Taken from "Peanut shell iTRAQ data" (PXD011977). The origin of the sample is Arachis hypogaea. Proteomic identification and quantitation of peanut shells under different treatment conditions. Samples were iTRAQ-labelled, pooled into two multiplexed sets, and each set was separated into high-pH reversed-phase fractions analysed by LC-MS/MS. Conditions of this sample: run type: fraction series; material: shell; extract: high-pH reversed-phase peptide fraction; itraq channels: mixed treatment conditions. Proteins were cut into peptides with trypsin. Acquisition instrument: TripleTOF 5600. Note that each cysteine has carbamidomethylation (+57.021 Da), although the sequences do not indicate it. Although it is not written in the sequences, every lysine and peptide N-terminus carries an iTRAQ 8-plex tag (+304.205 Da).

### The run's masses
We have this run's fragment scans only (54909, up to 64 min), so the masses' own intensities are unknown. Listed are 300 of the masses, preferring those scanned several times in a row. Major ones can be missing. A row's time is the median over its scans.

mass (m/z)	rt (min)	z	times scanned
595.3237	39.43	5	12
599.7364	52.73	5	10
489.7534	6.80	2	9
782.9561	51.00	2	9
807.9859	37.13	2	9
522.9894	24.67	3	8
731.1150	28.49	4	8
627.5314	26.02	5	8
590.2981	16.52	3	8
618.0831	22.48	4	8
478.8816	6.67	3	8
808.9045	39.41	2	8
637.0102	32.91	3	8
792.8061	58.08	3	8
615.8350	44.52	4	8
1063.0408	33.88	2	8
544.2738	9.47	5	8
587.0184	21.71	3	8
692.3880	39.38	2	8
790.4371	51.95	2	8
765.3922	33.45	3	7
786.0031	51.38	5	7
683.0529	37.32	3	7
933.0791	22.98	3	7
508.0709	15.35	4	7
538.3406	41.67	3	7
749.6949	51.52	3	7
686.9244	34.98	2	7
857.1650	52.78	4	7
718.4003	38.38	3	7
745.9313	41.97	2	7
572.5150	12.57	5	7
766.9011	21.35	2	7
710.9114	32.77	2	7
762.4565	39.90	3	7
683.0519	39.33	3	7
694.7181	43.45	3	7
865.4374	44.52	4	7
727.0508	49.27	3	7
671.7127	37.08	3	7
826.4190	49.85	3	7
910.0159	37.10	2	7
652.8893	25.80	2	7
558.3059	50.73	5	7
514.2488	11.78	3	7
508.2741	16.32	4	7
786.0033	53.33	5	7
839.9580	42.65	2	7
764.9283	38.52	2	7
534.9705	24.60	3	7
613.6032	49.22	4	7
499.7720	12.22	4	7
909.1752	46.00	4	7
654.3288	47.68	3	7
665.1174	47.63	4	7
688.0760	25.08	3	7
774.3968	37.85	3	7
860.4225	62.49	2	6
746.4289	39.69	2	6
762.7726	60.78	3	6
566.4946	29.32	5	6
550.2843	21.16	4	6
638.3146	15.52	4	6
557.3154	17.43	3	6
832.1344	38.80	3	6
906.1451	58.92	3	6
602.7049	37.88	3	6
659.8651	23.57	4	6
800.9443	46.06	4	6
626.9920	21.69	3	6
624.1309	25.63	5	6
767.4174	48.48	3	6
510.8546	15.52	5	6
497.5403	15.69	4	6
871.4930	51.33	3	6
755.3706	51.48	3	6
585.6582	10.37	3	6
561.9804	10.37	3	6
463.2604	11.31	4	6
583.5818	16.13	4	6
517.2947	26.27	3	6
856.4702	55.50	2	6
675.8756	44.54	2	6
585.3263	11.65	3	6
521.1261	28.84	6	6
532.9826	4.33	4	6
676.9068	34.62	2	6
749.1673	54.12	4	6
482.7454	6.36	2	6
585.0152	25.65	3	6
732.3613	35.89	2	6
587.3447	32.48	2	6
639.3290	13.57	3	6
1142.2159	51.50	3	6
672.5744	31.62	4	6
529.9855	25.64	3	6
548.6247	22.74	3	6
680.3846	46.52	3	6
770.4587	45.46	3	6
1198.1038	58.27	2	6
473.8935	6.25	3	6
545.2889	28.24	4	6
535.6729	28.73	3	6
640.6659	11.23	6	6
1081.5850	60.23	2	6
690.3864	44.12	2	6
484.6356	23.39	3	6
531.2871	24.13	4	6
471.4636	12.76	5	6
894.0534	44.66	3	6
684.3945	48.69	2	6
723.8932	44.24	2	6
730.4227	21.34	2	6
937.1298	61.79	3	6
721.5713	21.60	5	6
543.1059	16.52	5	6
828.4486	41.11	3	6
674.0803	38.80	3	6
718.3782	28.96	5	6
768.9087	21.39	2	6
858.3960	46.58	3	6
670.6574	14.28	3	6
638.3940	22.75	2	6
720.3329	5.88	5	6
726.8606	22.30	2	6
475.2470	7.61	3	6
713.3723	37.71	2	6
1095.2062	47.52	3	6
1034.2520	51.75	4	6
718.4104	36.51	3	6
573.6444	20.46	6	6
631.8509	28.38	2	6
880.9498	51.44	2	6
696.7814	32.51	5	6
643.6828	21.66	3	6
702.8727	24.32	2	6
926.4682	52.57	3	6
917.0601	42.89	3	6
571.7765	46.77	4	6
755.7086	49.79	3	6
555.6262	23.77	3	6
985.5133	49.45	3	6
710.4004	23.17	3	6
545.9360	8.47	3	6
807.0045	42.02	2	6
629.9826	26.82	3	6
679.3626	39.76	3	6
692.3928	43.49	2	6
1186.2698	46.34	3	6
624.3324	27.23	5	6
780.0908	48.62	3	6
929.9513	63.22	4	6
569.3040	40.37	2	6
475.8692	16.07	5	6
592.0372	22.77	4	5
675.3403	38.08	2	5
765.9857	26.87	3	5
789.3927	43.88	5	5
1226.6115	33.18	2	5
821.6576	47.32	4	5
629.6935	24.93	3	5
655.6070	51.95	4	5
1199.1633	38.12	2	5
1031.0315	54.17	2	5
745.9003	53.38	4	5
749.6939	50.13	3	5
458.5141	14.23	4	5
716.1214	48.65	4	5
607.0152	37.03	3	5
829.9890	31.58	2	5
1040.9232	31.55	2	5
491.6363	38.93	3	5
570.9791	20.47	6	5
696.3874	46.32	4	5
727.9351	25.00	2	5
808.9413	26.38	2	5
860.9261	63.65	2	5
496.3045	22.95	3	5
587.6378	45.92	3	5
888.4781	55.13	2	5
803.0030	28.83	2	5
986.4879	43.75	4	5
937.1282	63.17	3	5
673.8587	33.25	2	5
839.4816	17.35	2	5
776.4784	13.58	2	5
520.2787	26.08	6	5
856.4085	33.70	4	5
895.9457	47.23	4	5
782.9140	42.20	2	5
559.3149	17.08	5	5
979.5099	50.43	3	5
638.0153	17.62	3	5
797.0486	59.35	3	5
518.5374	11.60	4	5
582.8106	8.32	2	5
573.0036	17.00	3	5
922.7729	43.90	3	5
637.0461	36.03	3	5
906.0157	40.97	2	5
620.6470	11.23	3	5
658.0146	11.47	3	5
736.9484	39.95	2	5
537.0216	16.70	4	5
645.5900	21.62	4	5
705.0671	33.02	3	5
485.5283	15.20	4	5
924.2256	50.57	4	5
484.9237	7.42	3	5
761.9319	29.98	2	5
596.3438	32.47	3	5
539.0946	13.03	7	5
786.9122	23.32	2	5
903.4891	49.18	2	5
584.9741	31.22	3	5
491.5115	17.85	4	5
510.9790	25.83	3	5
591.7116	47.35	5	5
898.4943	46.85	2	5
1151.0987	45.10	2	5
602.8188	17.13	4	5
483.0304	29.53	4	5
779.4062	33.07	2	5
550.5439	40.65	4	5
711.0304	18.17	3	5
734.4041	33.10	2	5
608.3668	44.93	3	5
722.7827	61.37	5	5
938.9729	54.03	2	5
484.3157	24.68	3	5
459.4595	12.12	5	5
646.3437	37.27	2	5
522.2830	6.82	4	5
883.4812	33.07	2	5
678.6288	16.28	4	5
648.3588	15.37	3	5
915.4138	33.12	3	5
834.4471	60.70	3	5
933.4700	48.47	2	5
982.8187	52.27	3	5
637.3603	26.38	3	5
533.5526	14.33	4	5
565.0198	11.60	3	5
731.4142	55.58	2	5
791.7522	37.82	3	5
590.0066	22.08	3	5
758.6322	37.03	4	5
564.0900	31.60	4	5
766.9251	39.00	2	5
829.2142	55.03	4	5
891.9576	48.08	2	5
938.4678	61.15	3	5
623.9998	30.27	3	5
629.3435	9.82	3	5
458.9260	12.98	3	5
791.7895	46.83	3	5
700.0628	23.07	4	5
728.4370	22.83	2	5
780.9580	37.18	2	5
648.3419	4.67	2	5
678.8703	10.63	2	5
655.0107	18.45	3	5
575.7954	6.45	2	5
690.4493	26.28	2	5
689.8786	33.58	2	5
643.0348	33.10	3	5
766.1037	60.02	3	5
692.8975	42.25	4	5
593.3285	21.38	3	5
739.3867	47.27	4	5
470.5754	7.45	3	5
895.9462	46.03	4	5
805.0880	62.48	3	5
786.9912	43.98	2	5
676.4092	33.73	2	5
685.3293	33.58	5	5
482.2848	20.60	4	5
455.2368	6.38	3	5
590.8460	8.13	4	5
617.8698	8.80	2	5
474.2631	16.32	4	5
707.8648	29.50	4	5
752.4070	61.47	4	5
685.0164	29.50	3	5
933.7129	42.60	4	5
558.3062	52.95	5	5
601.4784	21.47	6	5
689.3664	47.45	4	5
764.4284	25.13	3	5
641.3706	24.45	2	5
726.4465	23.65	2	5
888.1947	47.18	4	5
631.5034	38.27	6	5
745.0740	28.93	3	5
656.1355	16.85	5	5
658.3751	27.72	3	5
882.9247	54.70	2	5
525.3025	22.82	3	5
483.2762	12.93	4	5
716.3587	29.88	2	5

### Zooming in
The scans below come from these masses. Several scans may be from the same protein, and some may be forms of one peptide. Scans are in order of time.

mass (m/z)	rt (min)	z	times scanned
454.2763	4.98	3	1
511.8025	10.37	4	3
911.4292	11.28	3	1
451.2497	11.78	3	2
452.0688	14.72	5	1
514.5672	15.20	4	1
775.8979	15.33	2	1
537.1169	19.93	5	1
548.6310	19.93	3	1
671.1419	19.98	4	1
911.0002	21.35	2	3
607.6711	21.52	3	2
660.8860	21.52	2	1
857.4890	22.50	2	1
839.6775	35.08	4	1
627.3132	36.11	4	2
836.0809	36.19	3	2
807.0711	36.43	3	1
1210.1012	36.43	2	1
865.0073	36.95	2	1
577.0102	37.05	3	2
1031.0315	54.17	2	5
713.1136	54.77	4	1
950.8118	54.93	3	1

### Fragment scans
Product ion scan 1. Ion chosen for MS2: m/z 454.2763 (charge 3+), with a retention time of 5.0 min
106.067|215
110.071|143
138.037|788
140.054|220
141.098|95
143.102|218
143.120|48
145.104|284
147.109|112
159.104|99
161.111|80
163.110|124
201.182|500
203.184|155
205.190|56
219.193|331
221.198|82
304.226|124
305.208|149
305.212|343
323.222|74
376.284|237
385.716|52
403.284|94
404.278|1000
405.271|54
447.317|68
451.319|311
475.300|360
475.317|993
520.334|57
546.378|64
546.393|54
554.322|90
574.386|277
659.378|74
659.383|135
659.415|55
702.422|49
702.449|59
Peak assignments: no ion series assigned
Top candidate: unidentified

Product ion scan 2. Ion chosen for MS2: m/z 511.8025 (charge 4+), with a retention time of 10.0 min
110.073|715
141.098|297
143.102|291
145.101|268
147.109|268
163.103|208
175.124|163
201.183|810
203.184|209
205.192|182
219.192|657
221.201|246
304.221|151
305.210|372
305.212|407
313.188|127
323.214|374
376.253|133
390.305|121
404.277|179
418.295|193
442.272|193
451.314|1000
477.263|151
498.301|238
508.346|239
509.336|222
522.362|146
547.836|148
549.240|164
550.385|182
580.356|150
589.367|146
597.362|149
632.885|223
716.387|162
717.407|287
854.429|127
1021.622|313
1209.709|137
Peak assignments: 451.314 [y1] | 580.356 [y2] | 498.301 [b3(2+)] | 547.836 [b4(2+)] | 597.362 [b5(2+)] | 632.885 [b6(2+)] | 305.210 [whole tag]
Top candidate: KEEVVAAEEK (99%)

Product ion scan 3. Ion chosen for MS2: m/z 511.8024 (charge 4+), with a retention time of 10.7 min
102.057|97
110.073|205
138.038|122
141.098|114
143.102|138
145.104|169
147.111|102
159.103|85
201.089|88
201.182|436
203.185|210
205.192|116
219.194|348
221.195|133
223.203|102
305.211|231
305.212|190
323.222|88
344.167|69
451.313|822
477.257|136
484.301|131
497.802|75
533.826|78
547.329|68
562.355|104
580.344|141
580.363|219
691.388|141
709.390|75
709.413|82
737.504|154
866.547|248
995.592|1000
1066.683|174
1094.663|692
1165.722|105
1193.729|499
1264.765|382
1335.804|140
Peak assignments: 451.313 [y1] | 580.363 [y2] | 709.413 [y3] | 737.504 [b1] | 866.547 [b2] | 995.592 [b3] | 1094.663 [b4] | 1193.729 [b5] | 1264.765 [b6] | 1335.804 [b7] | 562.355 [y2-18] | 691.388 [y3-18] | 305.211 [whole tag]
Top candidate: KEEVVAAEEK (99%)

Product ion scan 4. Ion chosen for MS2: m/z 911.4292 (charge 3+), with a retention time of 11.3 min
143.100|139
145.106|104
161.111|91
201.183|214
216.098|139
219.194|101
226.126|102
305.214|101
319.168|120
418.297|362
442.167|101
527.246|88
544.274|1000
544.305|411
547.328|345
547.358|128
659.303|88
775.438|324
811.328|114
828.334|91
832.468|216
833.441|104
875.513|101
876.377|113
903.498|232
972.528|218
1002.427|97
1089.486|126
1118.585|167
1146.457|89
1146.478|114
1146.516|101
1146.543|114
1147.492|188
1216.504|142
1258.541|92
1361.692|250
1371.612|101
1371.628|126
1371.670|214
Peak assignments: 319.168 [y3] | 544.274 [y5] | 659.303 [y6] | 1089.486 [y10] | 1146.516 [y11] | 1371.628 [y13] | 418.297 [b1] | 547.328 [b2] | 775.438 [b4] | 832.468 [b5] | 903.498 [b6] | 1118.585 [b8] | 1361.692 [b10] | 527.246 [y5-17] | 972.528 [b7-18]
Top candidate: LELDGASQQDPQGSSQQDPQGSR (99%)

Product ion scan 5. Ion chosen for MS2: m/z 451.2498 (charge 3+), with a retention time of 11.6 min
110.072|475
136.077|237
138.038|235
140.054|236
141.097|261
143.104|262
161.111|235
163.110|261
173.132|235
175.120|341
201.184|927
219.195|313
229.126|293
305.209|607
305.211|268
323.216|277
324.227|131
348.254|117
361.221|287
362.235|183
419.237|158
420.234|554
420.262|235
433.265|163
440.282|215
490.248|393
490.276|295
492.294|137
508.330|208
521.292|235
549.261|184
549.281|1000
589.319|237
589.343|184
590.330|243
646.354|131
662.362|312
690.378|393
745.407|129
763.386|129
Peak assignments: 175.120 [y1] | 361.221 [y3] | 589.319 [y5] | 690.378 [y6] | 420.234 [b1] | 549.281 [b2] | 662.362 [b3] | 745.407 [b4-18] | 521.292 [a2] | 305.211 [whole tag]
Top candidate: DEITVEVSR (65%)

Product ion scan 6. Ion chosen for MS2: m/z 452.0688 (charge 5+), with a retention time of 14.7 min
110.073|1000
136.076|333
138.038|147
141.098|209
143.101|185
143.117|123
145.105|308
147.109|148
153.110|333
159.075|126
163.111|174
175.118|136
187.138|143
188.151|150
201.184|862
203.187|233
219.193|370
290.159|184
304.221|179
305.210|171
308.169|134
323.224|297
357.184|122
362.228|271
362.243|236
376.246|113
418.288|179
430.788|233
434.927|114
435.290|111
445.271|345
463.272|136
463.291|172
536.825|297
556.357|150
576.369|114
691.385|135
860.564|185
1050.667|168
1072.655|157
Peak assignments: 175.118 [y1] | 860.564 [y5] | 430.788 [y5(2+)] | 1072.655 [y7] | 536.825 [y7(2+)] | 362.228 [b1] | 463.291 [b2] | 576.369 [b3] | 691.385 [b4] | 445.271 [b2-18] | 435.290 [a2] | 110.073 [immonium H]
Top candidate: GTLDAIGLHPDGPVKR with an M+2 precursor (65%)

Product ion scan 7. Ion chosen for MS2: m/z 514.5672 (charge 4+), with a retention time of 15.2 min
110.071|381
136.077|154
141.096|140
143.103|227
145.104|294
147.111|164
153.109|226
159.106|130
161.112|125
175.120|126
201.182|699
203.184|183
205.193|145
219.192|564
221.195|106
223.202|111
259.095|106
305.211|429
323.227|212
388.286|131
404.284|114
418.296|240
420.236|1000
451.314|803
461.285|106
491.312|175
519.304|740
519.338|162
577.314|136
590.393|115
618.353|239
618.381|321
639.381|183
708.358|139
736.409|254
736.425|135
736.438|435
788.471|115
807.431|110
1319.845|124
Peak assignments: 451.314 [y1] | 639.381 [y3] | 736.438 [y4] | 420.236 [b1] | 519.304 [b2] | 618.381 [b3] | 788.471 [b5] | 1319.845 [b7] | 491.312 [a2] | 305.211 [whole tag]
Top candidate: DVVLGVKPGMK (99%)

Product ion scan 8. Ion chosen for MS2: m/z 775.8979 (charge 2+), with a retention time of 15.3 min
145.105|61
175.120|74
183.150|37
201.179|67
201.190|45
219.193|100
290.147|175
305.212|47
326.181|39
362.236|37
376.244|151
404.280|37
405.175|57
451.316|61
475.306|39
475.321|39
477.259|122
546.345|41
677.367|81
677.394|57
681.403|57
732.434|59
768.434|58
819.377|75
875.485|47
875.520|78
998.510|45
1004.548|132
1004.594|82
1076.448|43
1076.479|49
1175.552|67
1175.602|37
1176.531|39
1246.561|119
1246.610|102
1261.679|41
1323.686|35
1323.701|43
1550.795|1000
Peak assignments: 175.120 [y1] | 290.147 [y2] | 405.175 [y3] | 819.377 [y7] | 1076.479 [y10] | 1175.552 [y11] | 376.244 [b1] | 475.321 [b2] | 546.345 [b3] | 732.434 [b5] | 1261.679 [b10] | 1550.795 [precursor] | 305.212 [whole tag]
Top candidate: AVAADLVSDDDR (99%)

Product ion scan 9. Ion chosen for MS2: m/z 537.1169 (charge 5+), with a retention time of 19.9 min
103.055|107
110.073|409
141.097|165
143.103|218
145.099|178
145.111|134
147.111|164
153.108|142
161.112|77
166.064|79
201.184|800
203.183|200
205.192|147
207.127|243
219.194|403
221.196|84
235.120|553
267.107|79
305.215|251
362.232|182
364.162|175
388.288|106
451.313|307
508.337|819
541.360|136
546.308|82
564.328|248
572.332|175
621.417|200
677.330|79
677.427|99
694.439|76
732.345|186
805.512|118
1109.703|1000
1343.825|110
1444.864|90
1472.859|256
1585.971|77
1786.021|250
Peak assignments: 451.313 [y1] | 508.337 [y2] | 621.417 [y3] | 362.232 [b1] | 564.328 [b3] | 1109.703 [b5] | 1343.825 [b7] | 1472.859 [b8] | 1585.971 [b9] | 572.332 [b10(3+)] | 1786.021 [b11] | 546.308 [b3-18] | 1444.864 [a8] | 235.120 [int. PH] | 267.107 [int. HE] | 364.162 [int. PHE] | 110.073 [immonium H]
Top candidate: GTTLKPHELEAFQLGK (99%)

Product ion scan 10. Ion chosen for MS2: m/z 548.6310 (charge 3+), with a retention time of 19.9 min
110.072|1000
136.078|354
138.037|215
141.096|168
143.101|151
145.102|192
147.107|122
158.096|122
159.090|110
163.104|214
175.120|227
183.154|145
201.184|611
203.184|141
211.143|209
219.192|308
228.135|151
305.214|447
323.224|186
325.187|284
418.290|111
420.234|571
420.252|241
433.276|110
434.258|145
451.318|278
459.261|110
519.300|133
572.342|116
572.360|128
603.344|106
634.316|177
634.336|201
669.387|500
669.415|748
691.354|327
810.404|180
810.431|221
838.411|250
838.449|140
Peak assignments: 175.120 [y1] | 459.261 [y4] | 572.360 [y5] | 669.415 [y6] | 420.234 [b1] | 519.300 [b2] | 634.336 [b3] | 691.354 [b4] | 838.411 [b5] | 810.431 [a5] | 325.187 [int. PLN] | 110.072 [immonium H] | 305.214 [whole tag]
Top candidate: DVDGFHPLNIGR (90%)

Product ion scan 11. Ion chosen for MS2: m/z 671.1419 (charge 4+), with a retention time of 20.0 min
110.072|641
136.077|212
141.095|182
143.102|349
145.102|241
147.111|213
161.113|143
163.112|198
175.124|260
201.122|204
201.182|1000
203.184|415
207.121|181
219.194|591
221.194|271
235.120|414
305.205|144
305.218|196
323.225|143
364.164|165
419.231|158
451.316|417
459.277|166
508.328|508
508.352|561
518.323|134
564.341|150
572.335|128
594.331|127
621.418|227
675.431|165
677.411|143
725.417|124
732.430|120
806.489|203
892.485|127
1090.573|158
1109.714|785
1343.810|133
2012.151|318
Same neutral mass as scan 9, at another charge and at about the same time. Shared peaks include that scan's b5, b7, b10(3+), y1 and y3.
Peak assignments: 451.316 [y1] | 621.418 [y3] | 677.411 [b4] | 1109.714 [b5] | 1343.810 [b7] | 572.335 [b10(3+)] | 725.417 [b14(3+)] | 110.072 [immonium H]
Top candidate: GTTLKPHELEAFQLGK (99%)

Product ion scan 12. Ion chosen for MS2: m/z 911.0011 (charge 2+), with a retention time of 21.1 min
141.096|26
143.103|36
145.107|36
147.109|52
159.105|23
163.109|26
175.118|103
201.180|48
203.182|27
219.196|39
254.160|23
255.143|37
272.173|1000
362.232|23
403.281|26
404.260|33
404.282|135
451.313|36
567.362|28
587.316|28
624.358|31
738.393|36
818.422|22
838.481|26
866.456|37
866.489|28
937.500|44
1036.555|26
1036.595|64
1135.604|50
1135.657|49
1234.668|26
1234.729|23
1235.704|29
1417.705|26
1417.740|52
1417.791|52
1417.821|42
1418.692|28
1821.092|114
Peak assignments: 175.118 [y1] | 272.173 [y2] | 587.316 [y5] | 1417.740 [y13] | 404.282 [b1] | 624.358 [b3] | 866.456 [b5] | 937.500 [b6] | 1036.555 [b7] | 1135.657 [b8] | 1234.729 [b9] | 254.160 [y2-18] | 255.143 [y2-17] | 1417.791 [b11-17]
Top candidate: VYGNQAVVVSIDPR (99%)

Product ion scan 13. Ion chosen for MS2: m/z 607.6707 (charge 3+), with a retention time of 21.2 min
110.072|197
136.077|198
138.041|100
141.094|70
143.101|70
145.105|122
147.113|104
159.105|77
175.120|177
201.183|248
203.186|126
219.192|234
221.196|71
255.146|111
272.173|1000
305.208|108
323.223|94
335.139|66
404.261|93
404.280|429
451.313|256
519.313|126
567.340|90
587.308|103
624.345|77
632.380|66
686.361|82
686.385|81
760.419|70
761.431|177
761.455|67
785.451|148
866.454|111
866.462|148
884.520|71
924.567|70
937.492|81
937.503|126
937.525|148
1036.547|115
Same neutral mass as scan 12, in a different charge state and at about the same time. Shared peaks include scan 12's b1, b5, b6, y1, y2 and y5.
Peak assignments: 175.120 [y1] | 272.173 [y2] | 587.308 [y5] | 686.385 [y6] | 785.451 [y7] | 884.520 [y8] | 404.280 [b1] | 567.340 [b2] | 866.462 [b5] | 937.503 [b6] | 255.146 [y2-17] | 136.077 [immonium Y]
Top candidate: VYGNQAVVVSIDPR (99%)

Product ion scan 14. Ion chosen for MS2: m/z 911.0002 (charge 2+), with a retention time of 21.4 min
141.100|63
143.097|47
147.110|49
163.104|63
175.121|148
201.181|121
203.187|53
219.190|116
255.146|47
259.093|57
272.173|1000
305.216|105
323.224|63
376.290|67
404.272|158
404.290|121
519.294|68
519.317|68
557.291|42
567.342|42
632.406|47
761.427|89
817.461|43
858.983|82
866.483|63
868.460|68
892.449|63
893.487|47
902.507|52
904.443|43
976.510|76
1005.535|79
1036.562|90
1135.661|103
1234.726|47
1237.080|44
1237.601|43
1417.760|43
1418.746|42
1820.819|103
The same precursor as scan 12 and at about the same time. Recurring here: scan 12's b1, b7, b8, b9, y1, y2 and y13.
Peak assignments: 175.121 [y1] | 272.173 [y2] | 1417.760 [y13] | 404.290 [b1] | 567.342 [b2] | 866.483 [b5] | 1036.562 [b7] | 1135.661 [b8] | 1234.726 [b9] | 255.146 [y2-17] | 376.290 [a1] | 902.507 [precursor-17(2+)] | 305.216 [whole tag]
Top candidate: VYGNQAVVVSIDPR (99%)

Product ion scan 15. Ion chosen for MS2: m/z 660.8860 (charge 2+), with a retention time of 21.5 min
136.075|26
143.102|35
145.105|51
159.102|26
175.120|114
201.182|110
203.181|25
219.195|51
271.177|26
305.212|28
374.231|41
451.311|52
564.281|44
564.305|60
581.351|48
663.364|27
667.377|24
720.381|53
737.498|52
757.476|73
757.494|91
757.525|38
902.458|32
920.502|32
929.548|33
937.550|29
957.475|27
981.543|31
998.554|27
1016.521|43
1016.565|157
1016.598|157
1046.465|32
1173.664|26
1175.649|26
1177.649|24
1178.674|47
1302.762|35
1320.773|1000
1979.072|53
Peak assignments: 175.120 [y1] | 757.494 [y7] | 929.548 [y9] | 663.364 [b4] | 720.381 [b5] | 920.502 [b7] | 271.177 [y2-17] | 305.212 [whole tag]
Top candidate: SGDVGLSILR (90%)

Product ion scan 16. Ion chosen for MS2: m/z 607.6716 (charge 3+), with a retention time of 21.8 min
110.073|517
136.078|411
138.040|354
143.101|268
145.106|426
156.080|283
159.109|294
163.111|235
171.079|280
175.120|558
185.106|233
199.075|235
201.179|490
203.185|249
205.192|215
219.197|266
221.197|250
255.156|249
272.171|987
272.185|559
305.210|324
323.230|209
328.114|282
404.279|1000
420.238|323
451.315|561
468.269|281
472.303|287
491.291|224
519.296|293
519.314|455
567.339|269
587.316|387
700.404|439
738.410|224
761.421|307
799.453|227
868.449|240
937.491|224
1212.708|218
The same precursor as scan 13. Recurring here: scan 13's b1, b2, b6, y1, y2 and y5.
Peak assignments: 175.120 [y1] | 272.171 [y2] | 587.316 [y5] | 404.279 [b1] | 567.339 [b2] | 738.410 [b4] | 937.491 [b6] | 136.078 [immonium Y] | 305.210 [whole tag]
Top candidate: VYGNQAVVVSIDPR (99%)

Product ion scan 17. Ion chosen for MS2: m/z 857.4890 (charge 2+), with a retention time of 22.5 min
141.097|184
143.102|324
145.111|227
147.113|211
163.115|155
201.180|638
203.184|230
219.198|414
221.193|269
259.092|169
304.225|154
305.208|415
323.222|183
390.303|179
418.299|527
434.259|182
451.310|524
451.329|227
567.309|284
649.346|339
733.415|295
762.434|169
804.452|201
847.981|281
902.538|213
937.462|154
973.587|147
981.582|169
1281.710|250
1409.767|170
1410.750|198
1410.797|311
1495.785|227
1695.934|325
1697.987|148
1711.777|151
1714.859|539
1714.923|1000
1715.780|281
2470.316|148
Peak assignments: 981.582 [y7] | 418.299 [b1] | 733.415 [b3] | 804.452 [b4] | 390.303 [a1] | 305.208 [whole tag]
Top candidate: LWEASVTATK (90%)

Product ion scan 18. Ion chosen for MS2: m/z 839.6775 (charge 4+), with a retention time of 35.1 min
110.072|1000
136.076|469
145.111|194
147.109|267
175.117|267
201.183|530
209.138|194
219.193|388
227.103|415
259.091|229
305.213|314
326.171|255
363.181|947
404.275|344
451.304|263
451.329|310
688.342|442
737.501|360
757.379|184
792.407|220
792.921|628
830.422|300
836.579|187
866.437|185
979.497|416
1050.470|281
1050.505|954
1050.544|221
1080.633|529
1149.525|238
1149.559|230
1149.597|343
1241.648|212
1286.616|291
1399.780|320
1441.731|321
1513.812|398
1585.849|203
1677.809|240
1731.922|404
Peak assignments: 404.275 [b1] | 1241.648 [b9] | 1441.731 [b11] | 830.422 [b13(2+)] | 110.072 [immonium H] | 136.076 [immonium Y] | 305.213 [whole tag]
Top candidate: VVGWDVSHGAEFAPSADDGYTVIVQK (60%)
Probably mixed in: KVEDFGDGGAFPEIHVAQYPLDMGR, charge 4, m/z 839.93; its peaks: 175.117 [y1] | 363.181 [y3] | 688.342 [y6] | 836.579 [b2] | 1050.505 [y9] | 1513.812 [b9] | 1731.922 [b11]

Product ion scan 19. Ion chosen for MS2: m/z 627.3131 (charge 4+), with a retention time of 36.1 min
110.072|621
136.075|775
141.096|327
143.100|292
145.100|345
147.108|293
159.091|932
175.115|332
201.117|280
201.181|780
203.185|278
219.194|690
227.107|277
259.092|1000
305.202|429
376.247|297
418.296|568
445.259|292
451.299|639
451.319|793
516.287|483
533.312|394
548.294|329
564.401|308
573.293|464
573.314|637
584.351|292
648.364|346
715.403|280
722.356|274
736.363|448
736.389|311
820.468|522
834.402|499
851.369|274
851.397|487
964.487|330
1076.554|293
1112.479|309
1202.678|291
Peak assignments: 445.259 [y4] | 516.287 [y5] | 573.314 [y6] | 736.363 [y7] | 851.397 [y8] | 964.487 [y9] | 548.294 [b3-18] | 722.356 [b5-18] | 1112.479 [b9-18] | 136.075 [immonium Y]
Top candidate: SSSSSTSDSVVTLLDYGAGNVR (90%)

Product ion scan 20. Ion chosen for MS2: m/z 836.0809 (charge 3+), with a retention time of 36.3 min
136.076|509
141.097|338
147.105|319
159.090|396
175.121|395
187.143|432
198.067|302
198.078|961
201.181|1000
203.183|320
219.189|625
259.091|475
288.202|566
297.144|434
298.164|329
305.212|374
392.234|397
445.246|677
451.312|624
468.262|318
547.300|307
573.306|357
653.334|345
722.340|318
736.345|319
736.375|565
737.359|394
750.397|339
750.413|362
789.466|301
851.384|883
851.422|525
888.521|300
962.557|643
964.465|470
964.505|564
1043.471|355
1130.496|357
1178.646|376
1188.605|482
Same neutral mass as scan 19, in a different charge state and at about the same time. The peaks in common include scan 19's y6, y7, y8 and y9.
Peak assignments: 175.121 [y1] | 445.246 [y4] | 573.306 [y6] | 736.375 [y7] | 851.384 [y8] | 964.465 [y9] | 392.234 [b1] | 653.334 [b4] | 1043.471 [b8] | 1130.496 [b9] | 136.076 [immonium Y] | 305.212 [whole tag]
Top candidate: SSSSSTSDSVVTLLDYGAGNVR (90%)

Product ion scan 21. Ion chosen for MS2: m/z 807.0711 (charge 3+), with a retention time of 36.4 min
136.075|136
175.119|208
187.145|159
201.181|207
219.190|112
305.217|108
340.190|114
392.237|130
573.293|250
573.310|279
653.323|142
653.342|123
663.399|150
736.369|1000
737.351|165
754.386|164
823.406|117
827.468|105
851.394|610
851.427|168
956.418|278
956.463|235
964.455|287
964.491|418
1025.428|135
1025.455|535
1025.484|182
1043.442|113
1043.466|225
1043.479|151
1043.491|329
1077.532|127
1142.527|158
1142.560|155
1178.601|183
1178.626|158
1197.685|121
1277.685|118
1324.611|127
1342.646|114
Compared with scan 20, the neutral mass is about 87.03 Da lighter. Shared peaks include that scan's b4, y1, y6, y7 and y8. Shifted by that mass: scan 20's b8 to 956.463 (b7 here), b9 to 1043.479 (b8 here).
Peak assignments: 175.119 [y1] | 573.310 [y6] | 736.369 [y7] | 851.394 [y8] | 964.491 [y9] | 1178.626 [y11] | 1277.685 [y12] | 653.342 [b4] | 754.386 [b5] | 956.463 [b7] | 1043.479 [b8] | 1142.560 [b9] | 1342.646 [b11] | 823.406 [b6-18] | 1025.455 [b8-18] | 136.075 [immonium Y]
Top candidate: SSSSTSDSVVTLLDYGAGNVR (99%)

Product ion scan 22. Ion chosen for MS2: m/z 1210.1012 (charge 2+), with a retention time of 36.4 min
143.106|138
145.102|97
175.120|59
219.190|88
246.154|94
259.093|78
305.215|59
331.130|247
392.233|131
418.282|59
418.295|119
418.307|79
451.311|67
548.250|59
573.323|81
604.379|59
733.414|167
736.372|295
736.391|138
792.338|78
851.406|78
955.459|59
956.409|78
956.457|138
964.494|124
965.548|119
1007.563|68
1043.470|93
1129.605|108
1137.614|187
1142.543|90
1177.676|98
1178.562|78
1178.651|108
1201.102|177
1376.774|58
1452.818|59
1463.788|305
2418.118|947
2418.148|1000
Same neutral mass as scan 21, at another charge and at about the same time. The peaks in common include scan 21's b7, b8, b9, y1, y6, y7, y8 and y9.
Peak assignments: 175.120 [y1] | 573.323 [y6] | 736.372 [y7] | 851.406 [y8] | 964.494 [y9] | 1376.774 [y13] | 1463.788 [y14] | 956.457 [b7] | 1043.470 [b8] | 1142.543 [b9] | 736.391 [b5-18] | 1201.102 [precursor-18(2+)] | 305.215 [whole tag]
Top candidate: SSSSTSDSVVTLLDYGAGNVR (90%)

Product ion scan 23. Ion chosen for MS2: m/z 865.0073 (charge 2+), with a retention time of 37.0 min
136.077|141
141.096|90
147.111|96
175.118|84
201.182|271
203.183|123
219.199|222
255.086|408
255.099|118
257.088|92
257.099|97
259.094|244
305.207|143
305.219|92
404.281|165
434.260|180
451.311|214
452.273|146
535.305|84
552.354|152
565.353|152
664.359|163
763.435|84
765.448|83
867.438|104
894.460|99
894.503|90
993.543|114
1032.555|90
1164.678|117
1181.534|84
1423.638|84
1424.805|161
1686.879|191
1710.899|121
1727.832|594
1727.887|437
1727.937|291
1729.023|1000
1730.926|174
Peak assignments: 451.311 [y1] | 552.354 [y2] | 1164.678 [y8] | 452.273 [b1] | 565.353 [b2] | 894.460 [b5] | 993.543 [b6] | 1729.023 [precursor] | 305.207 [whole tag]
Top candidate: FLVDDVLATK (90%)

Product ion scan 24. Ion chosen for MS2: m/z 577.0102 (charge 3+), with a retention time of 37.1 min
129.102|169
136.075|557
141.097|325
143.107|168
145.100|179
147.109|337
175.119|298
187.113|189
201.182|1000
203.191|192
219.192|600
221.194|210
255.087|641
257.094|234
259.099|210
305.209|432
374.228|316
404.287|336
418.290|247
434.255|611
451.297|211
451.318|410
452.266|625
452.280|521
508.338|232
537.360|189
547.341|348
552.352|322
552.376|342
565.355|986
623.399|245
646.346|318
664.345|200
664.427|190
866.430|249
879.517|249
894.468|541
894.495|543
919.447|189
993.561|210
The same neutral mass as scan 23, in a different charge state and at about the same time. Shared peaks include scan 23's b1, b2, b6 and y1.
Peak assignments: 451.318 [y1] | 552.376 [y2] | 623.399 [y3] | 452.280 [b1] | 565.355 [b2] | 664.427 [b3] | 894.495 [b5] | 993.561 [b6] | 537.360 [a2]
Top candidate: FLVDDVLATK (99%)

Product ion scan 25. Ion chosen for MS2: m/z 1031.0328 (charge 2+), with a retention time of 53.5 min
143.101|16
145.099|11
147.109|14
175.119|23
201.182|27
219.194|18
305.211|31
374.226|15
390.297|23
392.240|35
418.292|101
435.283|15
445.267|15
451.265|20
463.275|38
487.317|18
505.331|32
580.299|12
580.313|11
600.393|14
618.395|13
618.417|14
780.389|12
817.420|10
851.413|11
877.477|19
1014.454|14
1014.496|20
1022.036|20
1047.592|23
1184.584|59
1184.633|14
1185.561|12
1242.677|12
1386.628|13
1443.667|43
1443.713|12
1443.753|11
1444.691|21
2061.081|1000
Peak assignments: 175.119 [y1] | 451.265 [y3] | 580.313 [y4] | 780.389 [y6] | 851.413 [y7] | 1014.496 [y8] | 1184.584 [y10] | 1386.628 [y12] | 1443.667 [y13] | 418.292 [b1] | 505.331 [b2] | 618.417 [b3] | 877.477 [b6] | 1047.592 [b8] | 487.317 [b2-18] | 600.393 [b3-18] | 390.297 [a1] | 1022.036 [precursor-18(2+)] | 2061.081 [precursor] | 305.211 [whole tag]
Top candidate: ISIGSDAVYAAEEYLR (99%)

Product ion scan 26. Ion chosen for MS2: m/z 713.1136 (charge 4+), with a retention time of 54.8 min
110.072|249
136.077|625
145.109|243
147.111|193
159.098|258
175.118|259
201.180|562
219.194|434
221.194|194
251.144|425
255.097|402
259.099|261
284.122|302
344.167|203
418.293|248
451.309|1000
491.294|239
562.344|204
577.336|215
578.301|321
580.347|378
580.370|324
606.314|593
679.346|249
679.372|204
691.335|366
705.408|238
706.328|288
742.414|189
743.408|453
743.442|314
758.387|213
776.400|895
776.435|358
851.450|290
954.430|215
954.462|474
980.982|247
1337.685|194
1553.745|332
Peak assignments: 175.118 [y1] | 578.301 [y4] | 679.346 [y5] | 776.400 [y6] | 1337.685 [b8] | 980.982 [b13(2+)] | 758.387 [y6-18] | 1553.745 [b10-18] | 110.072 [immonium H] | 136.077 [immonium Y]
Top candidate: YFTQQLDHFSFLELPTFQQR (90%)

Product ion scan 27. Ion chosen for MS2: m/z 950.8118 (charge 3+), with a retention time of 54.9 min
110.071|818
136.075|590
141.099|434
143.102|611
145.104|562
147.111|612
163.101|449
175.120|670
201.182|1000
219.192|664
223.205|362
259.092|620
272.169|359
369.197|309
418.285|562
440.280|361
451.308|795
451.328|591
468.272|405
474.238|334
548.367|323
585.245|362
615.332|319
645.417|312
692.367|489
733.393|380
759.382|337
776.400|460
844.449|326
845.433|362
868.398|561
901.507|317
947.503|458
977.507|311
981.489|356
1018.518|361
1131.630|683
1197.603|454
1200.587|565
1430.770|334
Peak assignments: 175.120 [y1] | 776.400 [y6] | 1018.518 [y8] | 1131.630 [y9] | 468.272 [b1] | 844.449 [b4] | 759.382 [y6-17] | 440.280 [a1] | 110.071 [immonium H] | 136.075 [immonium Y]
Top candidate: YFTQQLDHFSFLELPTFQQR with an M+1 precursor (45%); YFTQ[Deamidated]QLDHFSFLELPTFQQR (20%); YFTQQ[Deamidated]LDHFSFLELPTFQQR (10%)

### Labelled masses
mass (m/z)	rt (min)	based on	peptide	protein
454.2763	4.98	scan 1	unlabelled	-
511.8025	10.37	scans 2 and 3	KEEVVAAEEK	Patellin-3 (A0A445E1H1)
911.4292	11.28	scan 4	LELDGASQQDPQGSSQQDPQGSR	DCD domain-containing protein (A0A444XAE0)
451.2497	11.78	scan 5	DEITVEVSR (uncertain)	Uncharacterized protein (A0A445DDI0), if the peptide is right
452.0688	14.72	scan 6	GTLDAIGLHPDGPVKR with an M+2 precursor (uncertain)	Protein-lysine N-methyltransferase Ahy_B04g071885 (A0A444ZLU5), if the peptide is right
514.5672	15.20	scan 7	DVVLGVKPGMK	DCD domain-containing protein (A0A444XAE0)
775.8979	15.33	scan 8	AVAADLVSDDDR	Protein-lysine N-methyltransferase Ahy_B04g071885 (A0A444ZLU5)
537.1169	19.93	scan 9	GTTLKPHELEAFQLGK	Glabrous enhancer-binding protein-like DBD domain-containing protein (A0A444YSF8)
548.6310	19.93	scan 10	DVDGFHPLNIGR	Uncharacterized protein (A0A445DDI0)
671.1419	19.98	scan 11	GTTLKPHELEAFQLGK	Glabrous enhancer-binding protein-like DBD domain-containing protein (A0A444YSF8)
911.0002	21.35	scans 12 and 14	VYGNQAVVVSIDPR	Imidazole glycerol phosphate synthase hisHF (A0A445C3F2)
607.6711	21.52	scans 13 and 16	VYGNQAVVVSIDPR	Imidazole glycerol phosphate synthase hisHF (A0A445C3F2)
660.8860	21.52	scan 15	SGDVGLSILR	Imidazole glycerol phosphate synthase hisHF (A0A445C3F2)
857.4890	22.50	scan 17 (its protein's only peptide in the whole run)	LWEASVTATK	NADH:ubiquinone oxidoreductase intermediate-associated protein 30 domain-containing protein (A0A445A9F6) (rests on one peptide)
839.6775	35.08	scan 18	VVGWDVSHGAEFAPSADDGYTVIVQK (uncertain)	Patellin-3 (A0A445E1H1), if the peptide is right
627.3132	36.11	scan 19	SSSSSTSDSVVTLLDYGAGNVR	Imidazole glycerol phosphate synthase hisHF (A0A445C3F2)
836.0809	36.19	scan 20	SSSSSTSDSVVTLLDYGAGNVR	Imidazole glycerol phosphate synthase hisHF (A0A445C3F2)
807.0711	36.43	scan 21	SSSSTSDSVVTLLDYGAGNVR	Imidazole glycerol phosphate synthase hisHF (A0A445C3F2)
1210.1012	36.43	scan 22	SSSSTSDSVVTLLDYGAGNVR	Imidazole glycerol phosphate synthase hisHF (A0A445C3F2)
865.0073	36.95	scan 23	FLVDDVLATK	Protein-lysine N-methyltransferase Ahy_B04g071885 (A0A444ZLU5)
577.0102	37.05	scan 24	FLVDDVLATK	Protein-lysine N-methyltransferase Ahy_B04g071885 (A0A444ZLU5)
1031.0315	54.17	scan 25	ISIGSDAVYAAEEYLR	Imidazole glycerol phosphate synthase hisHF (A0A445C3F2)
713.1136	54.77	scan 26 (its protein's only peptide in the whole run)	YFTQQLDHFSFLELPTFQQR	Lysosomal Pro-X carboxypeptidase (A0A445ESM2) (rests on one peptide)
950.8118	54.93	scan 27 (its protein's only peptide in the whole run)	YFTQQLDHFSFLELPTFQQR with an M+1 precursor (only a guess)	Lysosomal Pro-X carboxypeptidase (A0A445ESM2), if the peptide is right (rests on one peptide)

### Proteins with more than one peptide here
- Scans 4 and 7: 2 peptides of DCD domain-containing protein (Ahy_B10g106297, A0A444XAE0). These scans cover residues 157-179 and 356-366 of its 693 residues.
- Scans 8, 23 and 24: 2 peptides of Protein-lysine N-methyltransferase Ahy_B04g071885 (Ahy_B04g071885, A0A444ZLU5). These scans cover residues 20-31 and 224-233 of its 351 residues. Scan 6 may belong here too.
- Scans 12, 13, 14, 15, 16, 19, 20, 21, 22 and 25: 5 peptides of Imidazole glycerol phosphate synthase hisHF (Ahy_A07g031270, A0A445C3F2). These scans cover residues 55-76, 251-260, 406-421 and 437-450 of its 593 residues.